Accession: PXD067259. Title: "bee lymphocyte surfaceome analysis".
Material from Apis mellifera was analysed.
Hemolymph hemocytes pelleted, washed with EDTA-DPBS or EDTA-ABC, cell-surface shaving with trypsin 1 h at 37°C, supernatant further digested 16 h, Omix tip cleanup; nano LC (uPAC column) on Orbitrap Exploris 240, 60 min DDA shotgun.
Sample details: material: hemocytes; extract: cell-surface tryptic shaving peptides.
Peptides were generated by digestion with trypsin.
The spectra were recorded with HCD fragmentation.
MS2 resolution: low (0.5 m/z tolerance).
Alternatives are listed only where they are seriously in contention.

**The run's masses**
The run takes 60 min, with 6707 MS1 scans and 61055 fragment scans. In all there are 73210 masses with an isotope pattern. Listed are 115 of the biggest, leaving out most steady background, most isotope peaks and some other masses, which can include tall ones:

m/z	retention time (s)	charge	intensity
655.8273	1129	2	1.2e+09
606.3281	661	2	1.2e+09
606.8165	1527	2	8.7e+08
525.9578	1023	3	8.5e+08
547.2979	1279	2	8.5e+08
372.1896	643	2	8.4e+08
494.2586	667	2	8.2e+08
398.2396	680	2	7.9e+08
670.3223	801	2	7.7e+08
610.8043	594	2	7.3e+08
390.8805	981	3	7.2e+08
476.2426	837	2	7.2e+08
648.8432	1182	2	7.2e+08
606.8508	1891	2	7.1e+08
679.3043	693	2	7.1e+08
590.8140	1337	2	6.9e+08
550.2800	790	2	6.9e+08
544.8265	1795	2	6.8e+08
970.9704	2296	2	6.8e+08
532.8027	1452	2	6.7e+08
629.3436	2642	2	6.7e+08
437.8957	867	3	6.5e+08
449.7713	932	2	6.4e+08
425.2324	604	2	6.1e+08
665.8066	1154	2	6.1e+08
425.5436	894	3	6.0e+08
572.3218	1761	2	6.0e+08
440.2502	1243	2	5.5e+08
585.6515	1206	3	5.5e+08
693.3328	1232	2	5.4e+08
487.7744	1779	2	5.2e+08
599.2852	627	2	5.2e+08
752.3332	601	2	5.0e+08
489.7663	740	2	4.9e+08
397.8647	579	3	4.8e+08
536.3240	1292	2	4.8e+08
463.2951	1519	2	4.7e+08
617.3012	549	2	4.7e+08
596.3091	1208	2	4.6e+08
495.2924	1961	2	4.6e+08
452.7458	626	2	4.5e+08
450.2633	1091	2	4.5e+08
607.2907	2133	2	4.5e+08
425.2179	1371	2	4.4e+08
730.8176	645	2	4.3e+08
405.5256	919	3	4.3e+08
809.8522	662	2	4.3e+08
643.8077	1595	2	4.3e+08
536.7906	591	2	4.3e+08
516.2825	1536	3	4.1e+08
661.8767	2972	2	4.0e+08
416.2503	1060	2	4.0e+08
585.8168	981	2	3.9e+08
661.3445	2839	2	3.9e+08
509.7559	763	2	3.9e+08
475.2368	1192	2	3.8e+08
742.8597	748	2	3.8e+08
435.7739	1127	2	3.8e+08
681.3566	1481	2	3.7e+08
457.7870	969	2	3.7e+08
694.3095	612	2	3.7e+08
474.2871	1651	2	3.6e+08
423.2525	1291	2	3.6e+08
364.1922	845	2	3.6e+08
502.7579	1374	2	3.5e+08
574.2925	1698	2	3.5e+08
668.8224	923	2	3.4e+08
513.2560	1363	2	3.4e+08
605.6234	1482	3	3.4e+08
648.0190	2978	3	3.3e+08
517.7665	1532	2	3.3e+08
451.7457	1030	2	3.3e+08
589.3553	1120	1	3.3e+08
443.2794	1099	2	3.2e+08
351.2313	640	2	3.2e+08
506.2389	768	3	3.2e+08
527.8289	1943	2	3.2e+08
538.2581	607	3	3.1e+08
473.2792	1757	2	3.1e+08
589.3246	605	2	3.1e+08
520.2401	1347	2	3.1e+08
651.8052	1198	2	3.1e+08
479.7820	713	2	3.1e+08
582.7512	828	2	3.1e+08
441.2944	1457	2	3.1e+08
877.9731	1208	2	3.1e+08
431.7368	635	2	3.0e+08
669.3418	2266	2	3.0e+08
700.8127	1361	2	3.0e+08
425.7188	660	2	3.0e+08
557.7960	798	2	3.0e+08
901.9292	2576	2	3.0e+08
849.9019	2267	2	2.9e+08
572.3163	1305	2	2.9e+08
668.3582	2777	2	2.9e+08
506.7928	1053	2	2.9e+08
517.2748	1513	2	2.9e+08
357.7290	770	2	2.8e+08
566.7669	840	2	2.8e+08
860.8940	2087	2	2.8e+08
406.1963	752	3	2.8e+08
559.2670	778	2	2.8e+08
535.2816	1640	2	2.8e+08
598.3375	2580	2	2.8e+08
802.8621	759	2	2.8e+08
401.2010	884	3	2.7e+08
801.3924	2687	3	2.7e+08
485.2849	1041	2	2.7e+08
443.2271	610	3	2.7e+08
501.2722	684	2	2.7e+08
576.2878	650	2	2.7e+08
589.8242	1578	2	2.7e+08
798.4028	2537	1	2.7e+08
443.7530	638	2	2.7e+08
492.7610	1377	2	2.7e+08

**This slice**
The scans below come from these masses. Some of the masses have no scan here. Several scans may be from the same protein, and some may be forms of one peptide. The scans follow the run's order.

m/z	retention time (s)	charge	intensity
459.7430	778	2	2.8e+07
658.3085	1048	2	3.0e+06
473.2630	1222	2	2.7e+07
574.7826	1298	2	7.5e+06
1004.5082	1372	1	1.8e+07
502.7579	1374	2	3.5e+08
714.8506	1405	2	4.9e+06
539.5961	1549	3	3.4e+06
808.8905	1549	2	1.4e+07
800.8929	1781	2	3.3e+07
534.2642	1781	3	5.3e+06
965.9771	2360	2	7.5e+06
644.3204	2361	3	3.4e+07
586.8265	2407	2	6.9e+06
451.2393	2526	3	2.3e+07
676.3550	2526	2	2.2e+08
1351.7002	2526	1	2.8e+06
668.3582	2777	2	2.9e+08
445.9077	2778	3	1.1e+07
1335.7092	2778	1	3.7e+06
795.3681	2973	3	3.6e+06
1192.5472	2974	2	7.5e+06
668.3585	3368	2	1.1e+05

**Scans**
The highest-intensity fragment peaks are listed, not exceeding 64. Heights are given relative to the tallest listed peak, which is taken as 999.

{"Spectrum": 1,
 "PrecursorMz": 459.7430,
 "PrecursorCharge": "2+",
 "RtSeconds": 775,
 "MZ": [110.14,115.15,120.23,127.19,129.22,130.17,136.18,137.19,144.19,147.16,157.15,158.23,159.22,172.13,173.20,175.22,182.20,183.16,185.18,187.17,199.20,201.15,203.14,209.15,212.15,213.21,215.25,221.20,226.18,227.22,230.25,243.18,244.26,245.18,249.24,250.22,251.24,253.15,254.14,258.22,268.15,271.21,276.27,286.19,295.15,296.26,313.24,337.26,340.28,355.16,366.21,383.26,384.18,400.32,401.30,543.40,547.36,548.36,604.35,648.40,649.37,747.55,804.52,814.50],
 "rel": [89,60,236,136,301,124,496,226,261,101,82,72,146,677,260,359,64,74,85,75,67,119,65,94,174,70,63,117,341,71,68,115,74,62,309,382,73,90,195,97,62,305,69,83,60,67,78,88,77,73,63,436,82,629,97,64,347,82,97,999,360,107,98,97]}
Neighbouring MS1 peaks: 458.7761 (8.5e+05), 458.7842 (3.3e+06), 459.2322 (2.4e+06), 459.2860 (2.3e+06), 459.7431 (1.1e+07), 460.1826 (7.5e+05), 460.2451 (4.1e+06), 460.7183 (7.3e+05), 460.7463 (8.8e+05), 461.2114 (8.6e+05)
First choice: NGVTFPQR
Probability: 99%
Alternative assignments: none
Protein: Hexamerin 70c (Hex70c, A0A8U1C2Y4)
Interpreted peaks:
mz,ion
175.22,y1
400.32,y3
547.36,y4
648.40,y5
747.55,y6
804.52,y7
172.13,b2
271.21,b3
157.15,y1-H2O
286.19,y2-NH3
383.26,y3-NH3
253.15,b3-H2O
254.14,b3-NH3
355.16,b4-NH3
144.19,a2
243.18,a3
120.23,immonium F
384.18,y3-NH3 13C
401.30,y3 13C
548.36,y4 13C
649.37,y5 13C

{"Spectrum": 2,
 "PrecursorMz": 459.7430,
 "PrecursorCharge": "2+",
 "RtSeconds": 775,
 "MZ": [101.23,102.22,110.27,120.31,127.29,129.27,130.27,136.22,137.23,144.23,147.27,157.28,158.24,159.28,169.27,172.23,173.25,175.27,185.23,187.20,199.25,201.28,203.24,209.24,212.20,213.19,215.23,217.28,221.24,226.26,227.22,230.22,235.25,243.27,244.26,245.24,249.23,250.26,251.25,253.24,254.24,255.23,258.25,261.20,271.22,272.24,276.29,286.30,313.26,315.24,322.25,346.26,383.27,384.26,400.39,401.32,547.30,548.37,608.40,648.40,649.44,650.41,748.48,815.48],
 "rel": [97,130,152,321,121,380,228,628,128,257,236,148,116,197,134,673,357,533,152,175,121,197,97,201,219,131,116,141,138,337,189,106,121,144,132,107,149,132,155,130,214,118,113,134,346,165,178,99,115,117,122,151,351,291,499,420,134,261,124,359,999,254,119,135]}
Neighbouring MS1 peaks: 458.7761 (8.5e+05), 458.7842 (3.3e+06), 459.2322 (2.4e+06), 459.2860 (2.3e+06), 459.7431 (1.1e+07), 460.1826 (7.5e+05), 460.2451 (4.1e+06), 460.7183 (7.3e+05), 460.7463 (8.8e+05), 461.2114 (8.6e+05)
The same precursor as scan 1 and at about the same time. Shared peaks include scan 1's b2, b3, y1, y3, y4 and y5.
First choice: NGVTFPQR
Probability: 99%
Alternative assignments: none
Protein: Hexamerin 70c (Hex70c, A0A8U1C2Y4)
Interpreted peaks:
mz,ion
175.27,y1
400.39,y3
547.30,y4
648.40,y5
172.23,b2
271.22,b3
157.28,y1-H2O
286.30,y2-NH3
253.24,b3-H2O
254.24,b3-NH3
144.23,a2
243.27,a3
120.31,immonium F

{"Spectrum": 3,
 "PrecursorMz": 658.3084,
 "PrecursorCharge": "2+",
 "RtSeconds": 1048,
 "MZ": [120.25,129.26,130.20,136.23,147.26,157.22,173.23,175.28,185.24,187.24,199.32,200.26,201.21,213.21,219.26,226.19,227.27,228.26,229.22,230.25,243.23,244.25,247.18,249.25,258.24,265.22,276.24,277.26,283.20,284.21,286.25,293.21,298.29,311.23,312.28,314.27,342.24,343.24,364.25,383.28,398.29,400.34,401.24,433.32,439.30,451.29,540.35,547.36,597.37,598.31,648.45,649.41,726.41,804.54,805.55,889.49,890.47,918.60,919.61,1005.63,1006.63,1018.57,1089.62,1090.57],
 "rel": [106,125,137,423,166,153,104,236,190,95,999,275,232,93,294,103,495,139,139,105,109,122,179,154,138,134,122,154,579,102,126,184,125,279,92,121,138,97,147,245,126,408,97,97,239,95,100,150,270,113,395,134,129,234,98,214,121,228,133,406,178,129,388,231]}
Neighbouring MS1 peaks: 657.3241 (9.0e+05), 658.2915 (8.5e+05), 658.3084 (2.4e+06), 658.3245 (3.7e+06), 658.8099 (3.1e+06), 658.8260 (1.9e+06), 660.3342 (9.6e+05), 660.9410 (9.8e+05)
Relative to scan 1, the neutral mass is about 397.13 Da heavier. The peaks in common include scan 1's y1, y3, y4, y5 and y7.
First choice: M(+15.99)YSNGVTFPQR
Probability: 99%
Alternative assignments: none
Protein: Hexamerin 70c (Hex70c, A0A8U1C2Y4)
Interpreted peaks:
mz,ion
175.28,y1
400.34,y3
547.36,y4
648.45,y5
804.54,y7
918.60,y8
1005.63,y9
311.23,b2
398.29,b3
157.22,y1-H2O
286.25,y2-NH3
383.28,y3-NH3
293.21,b2-H2O
283.20,a2
120.25,immonium F
136.23,immonium Y
401.24,y3 13C
805.55,y7 13C
919.61,y8 13C
1006.63,y9 13C

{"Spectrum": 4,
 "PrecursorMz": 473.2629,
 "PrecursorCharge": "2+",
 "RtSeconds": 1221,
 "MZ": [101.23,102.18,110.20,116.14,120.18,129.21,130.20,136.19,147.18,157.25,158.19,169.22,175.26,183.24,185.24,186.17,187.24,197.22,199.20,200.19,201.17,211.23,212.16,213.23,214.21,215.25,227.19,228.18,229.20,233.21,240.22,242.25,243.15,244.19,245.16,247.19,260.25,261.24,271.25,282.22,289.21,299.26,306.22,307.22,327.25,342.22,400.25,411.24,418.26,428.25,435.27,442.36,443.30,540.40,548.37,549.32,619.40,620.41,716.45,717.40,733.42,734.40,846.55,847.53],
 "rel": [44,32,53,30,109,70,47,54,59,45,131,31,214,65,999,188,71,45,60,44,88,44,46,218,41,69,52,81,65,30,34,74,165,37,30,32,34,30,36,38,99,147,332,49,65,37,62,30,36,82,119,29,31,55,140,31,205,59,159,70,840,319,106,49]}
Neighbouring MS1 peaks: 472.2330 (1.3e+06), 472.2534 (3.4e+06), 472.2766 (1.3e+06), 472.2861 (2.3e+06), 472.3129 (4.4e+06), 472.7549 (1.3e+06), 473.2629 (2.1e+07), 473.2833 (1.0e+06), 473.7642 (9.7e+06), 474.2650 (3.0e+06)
First choice: VINALEMR
Probability: 99%
Alternative assignments: none
Protein: Hexamerin 70c (Hex70c, A0A8U1C2Y4)
Interpreted peaks:
mz,ion
175.26,y1
306.22,y2
435.27,y3
548.37,y4
619.40,y5
733.42,y6
846.55,y7
213.23,b2
327.25,b3
157.25,y1-H2O
158.19,y1-NH3
289.21,y2-NH3
418.26,y3-NH3
716.45,y6-NH3
185.24,a2
299.26,a3
549.32,y4 13C
620.41,y5 13C
717.40,y6-NH3 13C
734.40,y6 13C
847.53,y7 13C

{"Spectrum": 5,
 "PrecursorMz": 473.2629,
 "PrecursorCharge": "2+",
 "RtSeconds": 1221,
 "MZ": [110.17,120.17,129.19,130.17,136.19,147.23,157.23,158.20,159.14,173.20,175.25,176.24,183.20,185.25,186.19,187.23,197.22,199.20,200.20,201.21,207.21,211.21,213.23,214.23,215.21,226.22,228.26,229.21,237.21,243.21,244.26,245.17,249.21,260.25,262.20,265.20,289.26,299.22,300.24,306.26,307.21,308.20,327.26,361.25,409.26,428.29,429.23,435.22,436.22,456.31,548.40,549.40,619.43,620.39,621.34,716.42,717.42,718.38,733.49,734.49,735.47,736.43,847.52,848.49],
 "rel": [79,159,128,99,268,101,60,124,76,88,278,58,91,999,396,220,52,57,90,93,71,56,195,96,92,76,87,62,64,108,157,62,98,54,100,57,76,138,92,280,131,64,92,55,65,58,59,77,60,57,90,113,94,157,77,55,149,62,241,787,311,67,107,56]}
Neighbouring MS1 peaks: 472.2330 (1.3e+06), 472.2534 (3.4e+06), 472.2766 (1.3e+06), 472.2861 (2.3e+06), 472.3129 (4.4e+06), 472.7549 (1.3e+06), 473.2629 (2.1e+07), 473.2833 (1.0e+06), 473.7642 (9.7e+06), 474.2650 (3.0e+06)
The same precursor as scan 4 and at about the same time. The peaks in common include that scan's b2, b3, y1, y2, y3, y4, y5 and y6.
First choice: VINALEMR
Probability: 99%
Alternative assignments: none
Protein: Hexamerin 70c (Hex70c, A0A8U1C2Y4)
Interpreted peaks:
mz,ion
175.25,y1
306.26,y2
435.22,y3
548.40,y4
619.43,y5
733.49,y6
213.23,b2
327.26,b3
157.23,y1-H2O
158.20,y1-NH3
289.26,y2-NH3
716.42,y6-NH3
185.25,a2
299.22,a3

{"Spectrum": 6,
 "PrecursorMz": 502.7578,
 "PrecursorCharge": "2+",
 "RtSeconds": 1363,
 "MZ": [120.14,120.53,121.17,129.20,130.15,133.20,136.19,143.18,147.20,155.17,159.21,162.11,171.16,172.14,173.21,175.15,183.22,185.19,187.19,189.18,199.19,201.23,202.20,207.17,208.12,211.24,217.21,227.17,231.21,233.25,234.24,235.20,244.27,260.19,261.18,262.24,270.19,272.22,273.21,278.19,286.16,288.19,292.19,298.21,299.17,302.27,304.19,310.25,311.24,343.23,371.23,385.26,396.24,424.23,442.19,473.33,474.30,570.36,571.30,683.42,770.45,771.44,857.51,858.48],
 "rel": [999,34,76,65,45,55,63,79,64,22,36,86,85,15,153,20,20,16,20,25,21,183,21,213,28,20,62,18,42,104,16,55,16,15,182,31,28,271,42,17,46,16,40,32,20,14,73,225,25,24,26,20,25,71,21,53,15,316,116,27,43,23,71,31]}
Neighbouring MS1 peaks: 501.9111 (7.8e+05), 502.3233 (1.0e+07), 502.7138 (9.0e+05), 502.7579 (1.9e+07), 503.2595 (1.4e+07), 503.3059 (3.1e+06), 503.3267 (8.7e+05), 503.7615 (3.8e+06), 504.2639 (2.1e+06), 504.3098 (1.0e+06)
First choice: FSSLPYYK
Probability: 99%
Alternative assignments: none
Protein: Hexamerin 70c (Hex70c, A0A8U1C2Y4)
Interpreted peaks:
mz,ion
147.20,y1
310.25,y2
473.33,y3
570.36,y4
683.42,y5
770.45,y6
857.51,y7
235.20,b2
858.48,b7
129.20,y1-H2O
292.19,y2-H2O
217.21,b2-H2O
304.19,b3-H2O
207.17,a2
136.19,immonium Y
474.30,y3 13C
571.30,y4 13C
771.44,y6 13C

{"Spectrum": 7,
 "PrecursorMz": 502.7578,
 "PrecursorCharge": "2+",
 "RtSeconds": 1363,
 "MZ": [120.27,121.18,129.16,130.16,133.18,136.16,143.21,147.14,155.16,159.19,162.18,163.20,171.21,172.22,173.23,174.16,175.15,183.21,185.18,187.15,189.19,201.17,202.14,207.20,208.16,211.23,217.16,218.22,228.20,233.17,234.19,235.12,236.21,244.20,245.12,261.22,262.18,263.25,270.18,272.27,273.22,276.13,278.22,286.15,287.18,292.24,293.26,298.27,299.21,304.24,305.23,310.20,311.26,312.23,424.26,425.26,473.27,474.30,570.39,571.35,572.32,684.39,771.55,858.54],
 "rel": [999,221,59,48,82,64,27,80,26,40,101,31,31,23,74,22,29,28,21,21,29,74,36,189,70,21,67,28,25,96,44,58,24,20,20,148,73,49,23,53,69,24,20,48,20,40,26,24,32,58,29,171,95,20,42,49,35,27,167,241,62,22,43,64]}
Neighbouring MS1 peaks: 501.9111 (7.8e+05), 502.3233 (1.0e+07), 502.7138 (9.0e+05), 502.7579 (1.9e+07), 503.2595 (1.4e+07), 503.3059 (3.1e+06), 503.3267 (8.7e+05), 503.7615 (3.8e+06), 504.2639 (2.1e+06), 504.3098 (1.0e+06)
The same precursor as scan 6 and at about the same time. Recurring here: scan 6's b2, b7, y1, y2, y3 and y4.
First choice: FSSLPYYK
Probability: 98%
Alternative assignments: none
Protein: Hexamerin 70c (Hex70c, A0A8U1C2Y4)
Interpreted peaks:
mz,ion
147.14,y1
310.20,y2
473.27,y3
570.39,y4
235.12,b2
858.54,b7
129.16,y1-H2O
292.24,y2-H2O
217.16,b2-H2O
304.24,b3-H2O
207.20,a2
136.16,immonium Y

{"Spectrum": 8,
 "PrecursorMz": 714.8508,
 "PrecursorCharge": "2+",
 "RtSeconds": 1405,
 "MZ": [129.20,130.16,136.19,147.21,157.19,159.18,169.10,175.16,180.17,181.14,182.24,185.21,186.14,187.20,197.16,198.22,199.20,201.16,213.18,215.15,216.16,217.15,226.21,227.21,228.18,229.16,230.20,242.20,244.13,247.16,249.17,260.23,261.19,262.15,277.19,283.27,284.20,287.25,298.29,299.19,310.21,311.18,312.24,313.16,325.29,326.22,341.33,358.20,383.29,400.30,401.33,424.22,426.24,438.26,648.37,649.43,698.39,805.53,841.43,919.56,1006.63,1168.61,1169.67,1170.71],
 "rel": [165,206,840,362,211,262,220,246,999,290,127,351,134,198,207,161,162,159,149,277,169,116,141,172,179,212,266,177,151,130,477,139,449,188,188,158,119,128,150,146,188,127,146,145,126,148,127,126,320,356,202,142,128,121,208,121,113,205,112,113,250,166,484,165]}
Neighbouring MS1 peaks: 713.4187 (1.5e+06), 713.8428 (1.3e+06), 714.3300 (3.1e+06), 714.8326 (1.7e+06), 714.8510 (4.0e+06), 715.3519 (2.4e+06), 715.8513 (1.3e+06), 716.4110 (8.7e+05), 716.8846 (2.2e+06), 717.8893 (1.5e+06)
Relative to scan 3, the neutral mass is about 113.08 Da heavier. The peaks in common include scan 3's y1, y3 and y5. Moved by the same mass: that scan's b2 to 424.22 (b3 here).
First choice: IM(+15.99)YSNGVTFPQR
Probability: 55%
Alternative assignments: something else (confidence 45%)
Protein: Hexamerin 70c (Hex70c, A0A8U1C2Y4), if the peptide is right
Interpreted peaks:
mz,ion
175.16,y1
400.30,y3
648.37,y5
1168.61,y10
261.19,b2
424.22,b3
157.19,y1-H2O
383.29,y3-NH3
136.19,immonium Y

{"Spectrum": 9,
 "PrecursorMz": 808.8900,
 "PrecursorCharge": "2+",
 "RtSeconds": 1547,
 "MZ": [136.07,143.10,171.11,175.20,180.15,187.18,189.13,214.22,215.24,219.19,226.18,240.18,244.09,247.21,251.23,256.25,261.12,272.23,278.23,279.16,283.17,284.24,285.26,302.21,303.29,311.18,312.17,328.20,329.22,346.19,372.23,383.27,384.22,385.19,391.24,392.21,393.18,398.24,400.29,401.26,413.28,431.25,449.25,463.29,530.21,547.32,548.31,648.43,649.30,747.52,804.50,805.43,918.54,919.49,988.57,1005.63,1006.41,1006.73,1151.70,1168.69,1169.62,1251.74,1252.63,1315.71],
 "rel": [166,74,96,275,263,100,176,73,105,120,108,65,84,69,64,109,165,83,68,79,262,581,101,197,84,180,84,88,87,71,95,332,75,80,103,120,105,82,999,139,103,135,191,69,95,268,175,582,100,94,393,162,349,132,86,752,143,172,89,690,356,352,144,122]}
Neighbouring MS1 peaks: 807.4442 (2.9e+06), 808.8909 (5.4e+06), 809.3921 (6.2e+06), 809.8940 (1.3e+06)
Compared with scan 3, this peptide measures about 301.16 Da heavier. The peaks in common include scan 3's y1, y3, y4, y5, y7, y8 and y9.
First choice: STIM(+15.99)YSNGVTFPQR
Probability: 99%
Alternative assignments: none
Protein: Hexamerin 70c (Hex70c, A0A8U1C2Y4)
Interpreted peaks:
mz,ion
175.20,y1
400.29,y3
547.32,y4
648.43,y5
747.52,y6
804.50,y7
918.54,y8
1005.63,y9
1168.69,y10
1315.71,y11
189.13,b2
302.21,b3
449.25,b4
383.27,y3-NH3
988.57,y9-NH3
171.11,b2-H2O
284.24,b3-H2O
431.25,b4-H2O
136.07,immonium Y
384.22,y3-NH3 13C
401.26,y3 13C
649.30,y5 13C
805.43,y7 13C
919.49,y8 13C
1169.62,y10 13C

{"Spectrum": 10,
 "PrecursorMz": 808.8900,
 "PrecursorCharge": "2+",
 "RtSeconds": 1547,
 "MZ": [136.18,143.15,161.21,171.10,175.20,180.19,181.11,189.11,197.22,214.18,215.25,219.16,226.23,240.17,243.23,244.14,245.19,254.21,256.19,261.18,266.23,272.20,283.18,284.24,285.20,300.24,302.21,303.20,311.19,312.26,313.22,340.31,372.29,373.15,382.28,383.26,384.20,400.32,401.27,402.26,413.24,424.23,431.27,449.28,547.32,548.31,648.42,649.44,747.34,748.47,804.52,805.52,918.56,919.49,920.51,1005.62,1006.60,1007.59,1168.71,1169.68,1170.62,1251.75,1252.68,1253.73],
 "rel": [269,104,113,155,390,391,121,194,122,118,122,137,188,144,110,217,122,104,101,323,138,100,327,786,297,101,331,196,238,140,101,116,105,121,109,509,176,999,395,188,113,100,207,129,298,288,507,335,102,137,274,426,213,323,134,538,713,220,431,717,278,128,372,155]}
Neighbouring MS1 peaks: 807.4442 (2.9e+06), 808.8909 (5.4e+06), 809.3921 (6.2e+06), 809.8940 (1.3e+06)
Same precursor as scan 9 and at about the same time. Shared peaks include that scan's y3, y4, y5, y6, y7, y8, y9 and y10.
First choice: STIM(+15.99)YSNGVTFPQR
Probability: 99%
Alternative assignments: none
Protein: Hexamerin 70c (Hex70c, A0A8U1C2Y4)
Interpreted peaks:
mz,ion
175.20,y1
303.20,y2
400.32,y3
547.32,y4
648.42,y5
747.34,y6
804.52,y7
918.56,y8
1005.62,y9
1168.71,y10
189.11,b2
302.21,b3
449.28,b4
382.28,y3-H2O
383.26,y3-NH3
171.10,b2-H2O
284.24,b3-H2O
431.27,b4-H2O
161.21,a2
136.18,immonium Y
384.20,y3-NH3 13C

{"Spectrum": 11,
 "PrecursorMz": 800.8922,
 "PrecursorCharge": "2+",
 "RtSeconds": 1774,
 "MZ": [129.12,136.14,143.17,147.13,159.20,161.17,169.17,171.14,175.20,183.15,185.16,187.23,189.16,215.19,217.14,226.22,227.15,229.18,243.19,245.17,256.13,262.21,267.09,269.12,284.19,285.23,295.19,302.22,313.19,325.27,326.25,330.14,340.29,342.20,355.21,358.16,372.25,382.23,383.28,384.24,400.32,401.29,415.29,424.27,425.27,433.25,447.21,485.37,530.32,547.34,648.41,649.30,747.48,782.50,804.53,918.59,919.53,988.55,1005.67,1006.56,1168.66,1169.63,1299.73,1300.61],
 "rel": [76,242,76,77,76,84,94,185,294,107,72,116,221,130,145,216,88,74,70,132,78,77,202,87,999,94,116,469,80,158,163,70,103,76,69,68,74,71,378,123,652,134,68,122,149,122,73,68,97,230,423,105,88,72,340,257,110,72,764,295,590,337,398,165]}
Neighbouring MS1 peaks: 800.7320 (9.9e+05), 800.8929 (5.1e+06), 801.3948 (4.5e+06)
Relative to scan 9, the neutral mass is about 16.00 Da lighter. The peaks in common include that scan's y3, y4, y5, y6, y7, y8, y9 and y10. Shifted by that mass: that scan's b4 to 433.25, y11 to 1299.73.
First choice: STIMYSNGVTFPQR
Probability: 99%
Alternative assignments: none
Protein: Hexamerin 70c (Hex70c, A0A8U1C2Y4)
Interpreted peaks:
mz,ion
175.20,y1
400.32,y3
547.34,y4
648.41,y5
747.48,y6
804.53,y7
918.59,y8
1005.67,y9
1168.66,y10
1299.73,y11
189.16,b2
302.22,b3
433.25,b4
382.23,y3-H2O
383.28,y3-NH3
530.32,y4-NH3
988.55,y9-NH3
171.14,b2-H2O
284.19,b3-H2O
415.29,b4-H2O
161.17,a2
136.14,immonium Y
384.24,y3-NH3 13C
401.29,y3 13C
649.30,y5 13C
919.53,y8 13C
1006.56,y9 13C
1169.63,y10 13C
1300.61,y11 13C

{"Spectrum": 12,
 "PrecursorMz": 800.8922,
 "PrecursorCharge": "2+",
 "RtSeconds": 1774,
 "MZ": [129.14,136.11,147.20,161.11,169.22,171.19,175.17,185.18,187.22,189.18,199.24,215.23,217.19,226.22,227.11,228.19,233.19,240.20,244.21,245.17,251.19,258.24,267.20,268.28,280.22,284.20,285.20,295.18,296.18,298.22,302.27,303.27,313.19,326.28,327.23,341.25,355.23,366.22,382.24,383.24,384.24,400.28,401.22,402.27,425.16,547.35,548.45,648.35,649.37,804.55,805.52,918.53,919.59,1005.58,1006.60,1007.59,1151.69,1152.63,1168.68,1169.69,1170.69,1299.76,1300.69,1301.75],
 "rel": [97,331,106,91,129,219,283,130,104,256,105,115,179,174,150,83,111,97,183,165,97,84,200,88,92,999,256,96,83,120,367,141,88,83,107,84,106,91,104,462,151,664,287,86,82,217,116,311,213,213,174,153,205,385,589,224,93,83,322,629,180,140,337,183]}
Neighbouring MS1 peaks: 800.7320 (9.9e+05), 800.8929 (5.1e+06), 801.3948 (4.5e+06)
Same precursor as scan 11 and at about the same time. Recurring here: scan 11's y3, y4, y5, y7, y8, y9, y10 and y11.
First choice: STIMYSNGVTFPQR
Probability: 99%
Alternative assignments: none
Protein: Hexamerin 70c (Hex70c, A0A8U1C2Y4)
Interpreted peaks:
mz,ion
175.17,y1
303.27,y2
400.28,y3
547.35,y4
648.35,y5
804.55,y7
918.53,y8
1005.58,y9
1168.68,y10
1299.76,y11
189.18,b2
302.27,b3
382.24,y3-H2O
383.24,y3-NH3
171.19,b2-H2O
284.20,b3-H2O
161.11,a2
136.11,immonium Y
384.24,y3-NH3 13C

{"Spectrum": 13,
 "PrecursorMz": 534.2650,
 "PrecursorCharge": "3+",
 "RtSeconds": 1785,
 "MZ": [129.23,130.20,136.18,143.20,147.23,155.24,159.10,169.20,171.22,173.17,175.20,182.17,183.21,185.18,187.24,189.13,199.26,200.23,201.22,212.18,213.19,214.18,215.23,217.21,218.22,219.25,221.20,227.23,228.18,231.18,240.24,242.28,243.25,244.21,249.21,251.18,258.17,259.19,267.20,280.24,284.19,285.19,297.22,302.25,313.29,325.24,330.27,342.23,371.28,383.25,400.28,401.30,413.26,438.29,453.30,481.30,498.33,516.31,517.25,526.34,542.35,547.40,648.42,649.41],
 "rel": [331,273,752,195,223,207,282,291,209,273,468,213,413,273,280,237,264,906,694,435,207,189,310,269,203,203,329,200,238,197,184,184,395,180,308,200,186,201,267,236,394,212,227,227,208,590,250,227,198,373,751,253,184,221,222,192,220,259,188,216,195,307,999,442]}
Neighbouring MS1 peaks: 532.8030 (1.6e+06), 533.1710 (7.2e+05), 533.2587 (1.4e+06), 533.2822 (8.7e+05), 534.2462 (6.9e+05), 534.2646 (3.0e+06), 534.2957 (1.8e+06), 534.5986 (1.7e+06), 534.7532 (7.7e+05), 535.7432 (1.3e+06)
Same neutral mass as scan 11, in a different charge state and at about the same time. Recurring here: scan 11's b2, b3, y1, y3, y4 and y5.
First choice: STIMYSNGVTFPQR
Probability: 85%
Alternative assignments: something else (confidence 15%)
Protein: Hexamerin 70c (Hex70c, A0A8U1C2Y4)
Interpreted peaks:
mz,ion
175.20,y1
400.28,y3
547.40,y4
648.42,y5
189.13,b2
302.25,b3
136.18,immonium Y
401.30,y3 13C
649.41,y5 13C

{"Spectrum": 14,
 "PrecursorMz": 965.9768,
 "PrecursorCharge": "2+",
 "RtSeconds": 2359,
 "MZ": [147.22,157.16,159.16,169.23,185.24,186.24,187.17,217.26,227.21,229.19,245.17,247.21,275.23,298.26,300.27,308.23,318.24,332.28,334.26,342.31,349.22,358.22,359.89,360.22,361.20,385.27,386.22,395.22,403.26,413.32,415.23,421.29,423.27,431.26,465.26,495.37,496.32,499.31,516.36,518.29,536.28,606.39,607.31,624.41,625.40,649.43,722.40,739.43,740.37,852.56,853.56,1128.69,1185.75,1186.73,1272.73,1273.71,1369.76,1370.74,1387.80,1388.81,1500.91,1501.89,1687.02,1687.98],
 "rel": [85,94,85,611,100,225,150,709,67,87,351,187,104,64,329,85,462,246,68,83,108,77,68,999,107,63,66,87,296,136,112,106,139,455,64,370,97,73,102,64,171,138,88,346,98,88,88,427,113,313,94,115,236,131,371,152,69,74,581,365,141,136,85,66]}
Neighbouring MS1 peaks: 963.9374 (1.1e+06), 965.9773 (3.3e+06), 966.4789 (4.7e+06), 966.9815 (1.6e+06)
First choice: LMDAIDSGYLIDEYGKK
Probability: 99%
Alternative assignments: none
Protein: Hexamerin 70c (Hex70c, A0A8U1C2Y4)
Interpreted peaks:
mz,ion
147.22,y1
275.23,y2
332.28,y3
495.37,y4
624.41,y5
739.43,y6
852.56,y7
1128.69,y9
1185.75,y10
1272.73,y11
1387.80,y12
1500.91,y13
1687.02,y15
245.17,b2
360.22,b3
431.26,b4
606.39,y5-H2O
722.40,y6-NH3
1369.76,y12-H2O
1370.74,y12-NH3
227.21,b2-H2O
342.31,b3-H2O
413.32,b4-H2O
217.26,a2
403.26,a4
516.36,a5
361.20,b3 13C
496.32,y4 13C
625.40,y5 13C
740.37,y6 13C
853.56,y7 13C
1186.73,y10 13C
1273.71,y11 13C
1388.81,y12 13C
1501.89,y13 13C
1687.98,y15 13C

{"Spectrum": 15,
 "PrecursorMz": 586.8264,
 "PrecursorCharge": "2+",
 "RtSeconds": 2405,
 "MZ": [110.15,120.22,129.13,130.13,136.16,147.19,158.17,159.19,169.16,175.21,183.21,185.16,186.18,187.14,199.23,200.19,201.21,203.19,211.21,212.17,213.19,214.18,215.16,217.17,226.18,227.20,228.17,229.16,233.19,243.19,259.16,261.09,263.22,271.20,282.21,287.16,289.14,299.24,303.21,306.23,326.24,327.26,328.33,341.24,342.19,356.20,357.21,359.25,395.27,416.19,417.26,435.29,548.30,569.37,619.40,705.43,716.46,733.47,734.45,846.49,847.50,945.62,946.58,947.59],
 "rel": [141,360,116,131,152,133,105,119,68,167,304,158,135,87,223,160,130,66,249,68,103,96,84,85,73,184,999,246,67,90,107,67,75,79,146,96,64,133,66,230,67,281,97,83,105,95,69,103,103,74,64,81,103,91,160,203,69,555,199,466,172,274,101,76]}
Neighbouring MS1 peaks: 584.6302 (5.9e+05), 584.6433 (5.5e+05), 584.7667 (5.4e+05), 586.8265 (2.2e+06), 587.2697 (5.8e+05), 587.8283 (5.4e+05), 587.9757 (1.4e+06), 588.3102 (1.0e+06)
Relative to scan 4, the neutral mass is about 227.13 Da heavier. Recurring here: that scan's y1, y2, y3, y4, y5, y6 and y7.
First choice: LNVINALEMR
Probability: 99%
Alternative assignments: none
Protein: Hexamerin 70c (Hex70c, A0A8U1C2Y4)
Interpreted peaks:
mz,ion
175.21,y1
306.23,y2
435.29,y3
548.30,y4
619.40,y5
733.47,y6
846.49,y7
945.62,y8
228.17,b2
327.26,b3
158.17,y1-NH3
289.14,y2-NH3
716.46,y6-NH3
211.21,b2-NH3
299.24,a3
734.45,y6 13C
847.50,y7 13C
946.58,y8 13C

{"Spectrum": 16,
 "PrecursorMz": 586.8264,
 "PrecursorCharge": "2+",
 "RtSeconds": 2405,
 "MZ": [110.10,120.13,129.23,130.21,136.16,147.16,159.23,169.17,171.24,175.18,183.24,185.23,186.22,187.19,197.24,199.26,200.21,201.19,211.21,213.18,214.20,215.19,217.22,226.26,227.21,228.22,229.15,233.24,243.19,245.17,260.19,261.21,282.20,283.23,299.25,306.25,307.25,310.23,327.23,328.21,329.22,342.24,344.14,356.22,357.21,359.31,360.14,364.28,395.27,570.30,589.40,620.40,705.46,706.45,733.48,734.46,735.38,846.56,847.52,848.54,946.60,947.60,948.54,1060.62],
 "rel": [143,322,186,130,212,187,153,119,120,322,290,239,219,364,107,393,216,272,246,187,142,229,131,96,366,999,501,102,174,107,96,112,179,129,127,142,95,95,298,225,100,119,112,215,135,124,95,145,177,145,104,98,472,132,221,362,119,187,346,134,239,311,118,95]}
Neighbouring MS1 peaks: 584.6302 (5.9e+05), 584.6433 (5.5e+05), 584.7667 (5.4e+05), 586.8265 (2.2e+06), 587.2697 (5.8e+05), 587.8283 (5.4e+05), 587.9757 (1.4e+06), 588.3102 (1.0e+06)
Same precursor as scan 15 and at about the same time. Recurring here: that scan's b2, b3, y1, y2, y6 and y7.
First choice: LNVINALEMR
Probability: 99%
Alternative assignments: none
Protein: Hexamerin 70c (Hex70c, A0A8U1C2Y4)
Interpreted peaks:
mz,ion
175.18,y1
306.25,y2
733.48,y6
846.56,y7
228.22,b2
327.23,b3
211.21,b2-NH3
310.23,b3-NH3
299.25,a3

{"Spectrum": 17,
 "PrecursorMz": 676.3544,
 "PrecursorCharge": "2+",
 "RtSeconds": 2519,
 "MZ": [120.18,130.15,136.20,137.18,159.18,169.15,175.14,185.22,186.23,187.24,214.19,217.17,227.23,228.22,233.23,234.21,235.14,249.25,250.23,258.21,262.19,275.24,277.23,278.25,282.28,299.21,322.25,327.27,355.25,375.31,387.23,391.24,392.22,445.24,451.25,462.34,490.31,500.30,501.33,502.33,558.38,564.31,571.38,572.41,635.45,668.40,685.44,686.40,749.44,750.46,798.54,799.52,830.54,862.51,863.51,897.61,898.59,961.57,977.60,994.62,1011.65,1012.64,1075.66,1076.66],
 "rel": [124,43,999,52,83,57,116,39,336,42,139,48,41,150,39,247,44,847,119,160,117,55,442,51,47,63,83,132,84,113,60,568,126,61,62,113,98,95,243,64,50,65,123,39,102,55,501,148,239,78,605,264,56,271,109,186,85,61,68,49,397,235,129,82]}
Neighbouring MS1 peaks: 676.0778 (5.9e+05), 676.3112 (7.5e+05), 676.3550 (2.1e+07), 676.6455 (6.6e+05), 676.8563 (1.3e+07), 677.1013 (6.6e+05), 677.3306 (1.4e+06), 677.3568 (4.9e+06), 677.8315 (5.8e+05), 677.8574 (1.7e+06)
First choice: YLNVINALEM(+15.99)R
Probability: 99%
Alternative assignments: none
Protein: Hexamerin 70c (Hex70c, A0A8U1C2Y4)
Interpreted peaks:
mz,ion
175.14,y1
322.25,y2
451.25,y3
564.31,y4
635.45,y5
749.44,y6
375.31,y6(2+)
862.51,y7
961.57,y8
1075.66,y9
277.23,b2
391.24,b3
490.31,b4
249.25,a2
462.34,a4
392.22,b3 13C
750.46,y6 13C
863.51,y7 13C
1076.66,y9 13C

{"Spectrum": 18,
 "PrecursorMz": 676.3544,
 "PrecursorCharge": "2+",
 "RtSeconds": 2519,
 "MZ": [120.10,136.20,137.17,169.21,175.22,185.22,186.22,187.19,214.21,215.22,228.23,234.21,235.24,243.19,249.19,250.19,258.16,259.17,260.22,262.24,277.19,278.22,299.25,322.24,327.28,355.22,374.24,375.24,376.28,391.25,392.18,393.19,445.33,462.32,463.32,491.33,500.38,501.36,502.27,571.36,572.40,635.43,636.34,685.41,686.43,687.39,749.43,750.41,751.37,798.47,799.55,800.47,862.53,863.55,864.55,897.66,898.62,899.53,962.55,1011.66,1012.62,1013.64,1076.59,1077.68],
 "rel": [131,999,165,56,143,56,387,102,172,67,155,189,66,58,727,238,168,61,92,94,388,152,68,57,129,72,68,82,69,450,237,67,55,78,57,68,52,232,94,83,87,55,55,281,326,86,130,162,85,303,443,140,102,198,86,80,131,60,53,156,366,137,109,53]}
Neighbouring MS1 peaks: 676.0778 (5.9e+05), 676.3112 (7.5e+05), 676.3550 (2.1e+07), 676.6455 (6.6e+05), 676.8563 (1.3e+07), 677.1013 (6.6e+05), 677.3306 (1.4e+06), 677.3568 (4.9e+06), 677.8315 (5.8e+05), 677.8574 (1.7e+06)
The same precursor as scan 17 and at about the same time. Shared peaks include that scan's b2, b3, y1, y2, y5, y6, y6(2+) and y7.
First choice: YLNVINALEM(+15.99)R
Probability: 99%
Alternative assignments: none
Protein: Hexamerin 70c (Hex70c, A0A8U1C2Y4)
Interpreted peaks:
mz,ion
175.22,y1
322.24,y2
635.43,y5
749.43,y6
375.24,y6(2+)
862.53,y7
277.19,b2
391.25,b3
374.24,b3-NH3
1012.62,b9-H2O
249.19,a2
462.32,a4
1013.64,b9-H2O 13C

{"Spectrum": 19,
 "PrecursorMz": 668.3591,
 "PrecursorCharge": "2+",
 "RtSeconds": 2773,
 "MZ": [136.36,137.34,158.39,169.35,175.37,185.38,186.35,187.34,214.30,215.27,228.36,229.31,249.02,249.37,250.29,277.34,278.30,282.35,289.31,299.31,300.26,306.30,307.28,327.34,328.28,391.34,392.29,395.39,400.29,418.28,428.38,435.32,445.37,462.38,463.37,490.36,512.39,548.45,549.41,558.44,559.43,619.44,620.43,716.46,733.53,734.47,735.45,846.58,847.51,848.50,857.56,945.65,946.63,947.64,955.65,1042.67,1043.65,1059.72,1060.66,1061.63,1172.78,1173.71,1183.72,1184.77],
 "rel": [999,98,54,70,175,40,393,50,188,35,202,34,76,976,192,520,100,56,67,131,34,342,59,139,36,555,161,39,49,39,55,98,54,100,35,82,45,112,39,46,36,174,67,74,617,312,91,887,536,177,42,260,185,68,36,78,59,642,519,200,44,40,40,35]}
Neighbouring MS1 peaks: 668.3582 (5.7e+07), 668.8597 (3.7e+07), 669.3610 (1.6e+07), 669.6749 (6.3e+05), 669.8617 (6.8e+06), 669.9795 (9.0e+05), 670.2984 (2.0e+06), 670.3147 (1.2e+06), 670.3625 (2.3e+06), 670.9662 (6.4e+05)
Compared with scan 17, this peptide measures about 15.99 Da lighter. Recurring here: scan 17's b2, b3, b4 and y1. Shifted by that mass: that scan's y2 to 306.30, y3 to 435.32, y4 to 548.45, y5 to 619.44, y6 to 733.53.
First choice: YLNVINALEMR
Probability: 99%
Alternative assignments: none
Protein: Hexamerin 70c (Hex70c, A0A8U1C2Y4)
Interpreted peaks:
mz,ion
175.37,y1
306.30,y2
435.32,y3
548.45,y4
619.44,y5
733.53,y6
846.58,y7
945.65,y8
1059.72,y9
1172.78,y10
277.34,b2
391.34,b3
490.36,b4
289.31,y2-NH3
418.28,y3-NH3
716.46,y6-NH3
1042.67,y9-NH3
249.37,a2
462.38,a4
392.29,b3 13C
549.41,y4 13C
620.43,y5 13C
734.47,y6 13C
847.51,y7 13C
946.63,y8 13C
1043.65,y9-NH3 13C
1060.66,y9 13C
1173.71,y10 13C

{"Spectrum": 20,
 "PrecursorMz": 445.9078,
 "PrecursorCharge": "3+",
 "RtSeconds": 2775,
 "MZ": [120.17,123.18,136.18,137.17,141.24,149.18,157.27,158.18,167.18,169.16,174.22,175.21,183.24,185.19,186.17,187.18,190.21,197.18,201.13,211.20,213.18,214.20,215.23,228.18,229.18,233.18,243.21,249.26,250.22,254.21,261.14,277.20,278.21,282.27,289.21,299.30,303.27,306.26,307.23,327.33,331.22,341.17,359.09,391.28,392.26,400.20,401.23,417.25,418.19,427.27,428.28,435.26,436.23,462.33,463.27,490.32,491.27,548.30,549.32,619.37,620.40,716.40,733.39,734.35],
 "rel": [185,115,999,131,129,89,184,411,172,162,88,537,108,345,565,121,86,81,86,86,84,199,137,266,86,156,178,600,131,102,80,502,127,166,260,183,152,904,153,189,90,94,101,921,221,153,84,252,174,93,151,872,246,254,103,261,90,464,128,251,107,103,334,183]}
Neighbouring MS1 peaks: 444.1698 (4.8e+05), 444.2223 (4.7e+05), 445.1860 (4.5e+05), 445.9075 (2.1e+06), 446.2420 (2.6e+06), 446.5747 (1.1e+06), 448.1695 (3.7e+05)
The same neutral mass as scan 19, in a different charge state and at about the same time. Recurring here: scan 19's b3, b4, y1, y2, y3, y4, y5 and y6.
First choice: YLNVINALEMR
Probability: 99%
Alternative assignments: none
Protein: Hexamerin 70c (Hex70c, A0A8U1C2Y4)
Interpreted peaks:
mz,ion
175.21,y1
306.26,y2
435.26,y3
548.30,y4
619.37,y5
733.39,y6
277.20,b2
391.28,b3
490.32,b4
158.18,y1-NH3
289.21,y2-NH3
417.25,y3-H2O
249.26,a2
462.33,a4
136.18,immonium Y
392.26,b3 13C
436.23,y3 13C
491.27,b4 13C
549.32,y4 13C
620.40,y5 13C
734.35,y6 13C

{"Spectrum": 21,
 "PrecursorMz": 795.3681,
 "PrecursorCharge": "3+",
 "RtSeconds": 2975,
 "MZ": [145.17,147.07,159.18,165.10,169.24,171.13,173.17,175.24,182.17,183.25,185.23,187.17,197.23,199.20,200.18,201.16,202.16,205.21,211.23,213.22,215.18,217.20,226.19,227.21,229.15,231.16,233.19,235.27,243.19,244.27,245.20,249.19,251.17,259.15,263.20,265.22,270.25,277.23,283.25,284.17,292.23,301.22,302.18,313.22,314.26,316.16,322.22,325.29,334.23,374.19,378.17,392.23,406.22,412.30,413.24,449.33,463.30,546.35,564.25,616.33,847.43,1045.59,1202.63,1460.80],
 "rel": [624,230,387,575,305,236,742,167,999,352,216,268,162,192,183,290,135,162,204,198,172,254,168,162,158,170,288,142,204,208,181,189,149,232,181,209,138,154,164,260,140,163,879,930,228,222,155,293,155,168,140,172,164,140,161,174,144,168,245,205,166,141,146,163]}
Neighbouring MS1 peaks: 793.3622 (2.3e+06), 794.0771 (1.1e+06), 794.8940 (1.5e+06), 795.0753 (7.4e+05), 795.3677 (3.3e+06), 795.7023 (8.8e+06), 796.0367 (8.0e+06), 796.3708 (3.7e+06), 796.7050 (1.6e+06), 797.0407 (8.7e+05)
First choice: TAEFDWNKPINSGFYSTIMY
Probability: 90%
Alternative assignments: none
Protein: Hexamerin 70c (Hex70c, A0A8U1C2Y4)
Interpreted peaks:
mz,ion
182.17,y1
313.22,y2
173.17,b2
302.18,b3
449.33,b4
564.25,b5
1202.63,b10
1460.80,b13
165.10,y1-NH3
284.17,b3-H2O
546.35,b5-H2O
847.43,b7-NH3
145.17,a2
159.18,immonium W

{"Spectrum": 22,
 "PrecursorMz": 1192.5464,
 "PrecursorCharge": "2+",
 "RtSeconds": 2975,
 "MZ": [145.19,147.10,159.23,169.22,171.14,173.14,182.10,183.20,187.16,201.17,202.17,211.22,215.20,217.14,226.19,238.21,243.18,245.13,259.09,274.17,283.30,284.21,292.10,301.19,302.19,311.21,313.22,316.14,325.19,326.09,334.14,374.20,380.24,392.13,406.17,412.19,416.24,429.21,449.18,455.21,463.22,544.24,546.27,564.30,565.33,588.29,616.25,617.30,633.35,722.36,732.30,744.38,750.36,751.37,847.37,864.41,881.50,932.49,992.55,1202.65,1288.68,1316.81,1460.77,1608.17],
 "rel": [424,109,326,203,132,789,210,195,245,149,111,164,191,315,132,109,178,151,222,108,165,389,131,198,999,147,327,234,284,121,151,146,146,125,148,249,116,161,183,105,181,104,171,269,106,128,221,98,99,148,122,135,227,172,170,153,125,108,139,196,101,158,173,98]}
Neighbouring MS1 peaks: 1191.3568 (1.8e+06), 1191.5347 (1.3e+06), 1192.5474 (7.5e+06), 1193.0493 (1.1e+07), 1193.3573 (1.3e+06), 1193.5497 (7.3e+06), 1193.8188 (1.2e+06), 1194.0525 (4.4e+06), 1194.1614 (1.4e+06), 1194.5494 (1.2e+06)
Same neutral mass as scan 21, at another charge and at about the same time. Shared peaks include that scan's b2, b3, b4, b5, b10, b13, y1 and y2.
First choice: TAEFDWNKPINSGFYSTIMY
Probability: 99%
Alternative assignments: none
Protein: Hexamerin 70c (Hex70c, A0A8U1C2Y4)
Interpreted peaks:
mz,ion
182.10,y1
313.22,y2
173.14,b2
302.19,b3
449.18,b4
564.30,b5
750.36,b6
864.41,b7
992.55,b8
1202.65,b10
1316.81,b11
1460.77,b13
284.21,b3-H2O
546.27,b5-H2O
732.30,b6-H2O
847.37,b7-NH3
145.19,a2
274.17,a3
722.36,a6
1288.68,a11
159.23,immonium W
565.33,b5 13C

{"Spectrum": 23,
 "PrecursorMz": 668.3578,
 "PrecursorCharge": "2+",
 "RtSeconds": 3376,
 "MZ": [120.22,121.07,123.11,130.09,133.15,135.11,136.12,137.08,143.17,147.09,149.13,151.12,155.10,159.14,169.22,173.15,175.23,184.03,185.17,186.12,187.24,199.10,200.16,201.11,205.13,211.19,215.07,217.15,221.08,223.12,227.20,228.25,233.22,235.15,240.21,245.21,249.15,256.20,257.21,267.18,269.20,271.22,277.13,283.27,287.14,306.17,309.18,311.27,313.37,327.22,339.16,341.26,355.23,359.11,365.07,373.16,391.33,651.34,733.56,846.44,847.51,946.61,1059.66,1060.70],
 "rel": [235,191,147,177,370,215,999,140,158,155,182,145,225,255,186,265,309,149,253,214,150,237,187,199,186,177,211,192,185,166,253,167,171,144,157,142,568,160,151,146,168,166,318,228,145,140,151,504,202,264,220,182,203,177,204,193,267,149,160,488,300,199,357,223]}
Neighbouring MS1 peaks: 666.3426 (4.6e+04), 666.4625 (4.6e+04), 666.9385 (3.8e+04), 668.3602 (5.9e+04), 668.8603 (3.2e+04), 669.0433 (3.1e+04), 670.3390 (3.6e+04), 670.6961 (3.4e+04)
The same neutral mass as scan 20, in a different charge state, but 10 min later. Shared peaks include that scan's b2, b3, y1, y2 and y6.
First choice: YLNVINALEMR
Probability: 99%
Alternative assignments: none
Protein: Hexamerin 70c (Hex70c, A0A8U1C2Y4)
Interpreted peaks:
mz,ion
175.23,y1
306.17,y2
733.56,y6
846.44,y7
1059.66,y9
277.13,b2
391.33,b3
373.16,b3-H2O
249.15,a2
847.51,y7 13C
1060.70,y9 13C

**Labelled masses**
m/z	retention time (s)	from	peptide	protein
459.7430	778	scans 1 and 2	NGVTFPQR	Hex70c
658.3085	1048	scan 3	M(+15.99)YSNGVTFPQR	Hex70c
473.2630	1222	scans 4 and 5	VINALEMR	Hex70c
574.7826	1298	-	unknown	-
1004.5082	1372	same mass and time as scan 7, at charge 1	FSSLPYYK	Hex70c
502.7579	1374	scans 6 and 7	FSSLPYYK	Hex70c
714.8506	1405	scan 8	IM(+15.99)YSNGVTFPQR (uncertain)	Hex70c, if the peptide is right
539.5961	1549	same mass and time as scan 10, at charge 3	STIM(+15.99)YSNGVTFPQR	Hex70c
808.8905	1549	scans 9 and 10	STIM(+15.99)YSNGVTFPQR	Hex70c
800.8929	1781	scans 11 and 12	STIMYSNGVTFPQR	Hex70c
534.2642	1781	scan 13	STIMYSNGVTFPQR	Hex70c
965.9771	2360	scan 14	LMDAIDSGYLIDEYGKK	Hex70c
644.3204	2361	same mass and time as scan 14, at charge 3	LMDAIDSGYLIDEYGKK	Hex70c
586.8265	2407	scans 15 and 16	LNVINALEMR	Hex70c
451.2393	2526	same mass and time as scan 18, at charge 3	YLNVINALEM(+15.99)R	Hex70c
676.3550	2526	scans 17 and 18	YLNVINALEM(+15.99)R	Hex70c
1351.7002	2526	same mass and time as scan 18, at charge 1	YLNVINALEM(+15.99)R	Hex70c
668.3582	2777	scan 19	YLNVINALEMR	Hex70c
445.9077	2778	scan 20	YLNVINALEMR	Hex70c
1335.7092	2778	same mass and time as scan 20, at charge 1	YLNVINALEMR	Hex70c
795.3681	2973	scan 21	TAEFDWNKPINSGFYSTIMY	Hex70c
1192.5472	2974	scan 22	TAEFDWNKPINSGFYSTIMY	Hex70c
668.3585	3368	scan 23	YLNVINALEMR	Hex70c

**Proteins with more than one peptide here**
- Scans 1, 2, 3, 4, 5, 6, 7, 9, 10, 11, 12, 13, 14, 15, 16, 17, 18, 19, 20, 21, 22 and 23: 9 peptides of Hexamerin 70c (Hex70c, A0A8U1C2Y4). These scans cover residues 284-312, 315-322 and 325-352 of its 686 residues. Scan 8 may belong here too.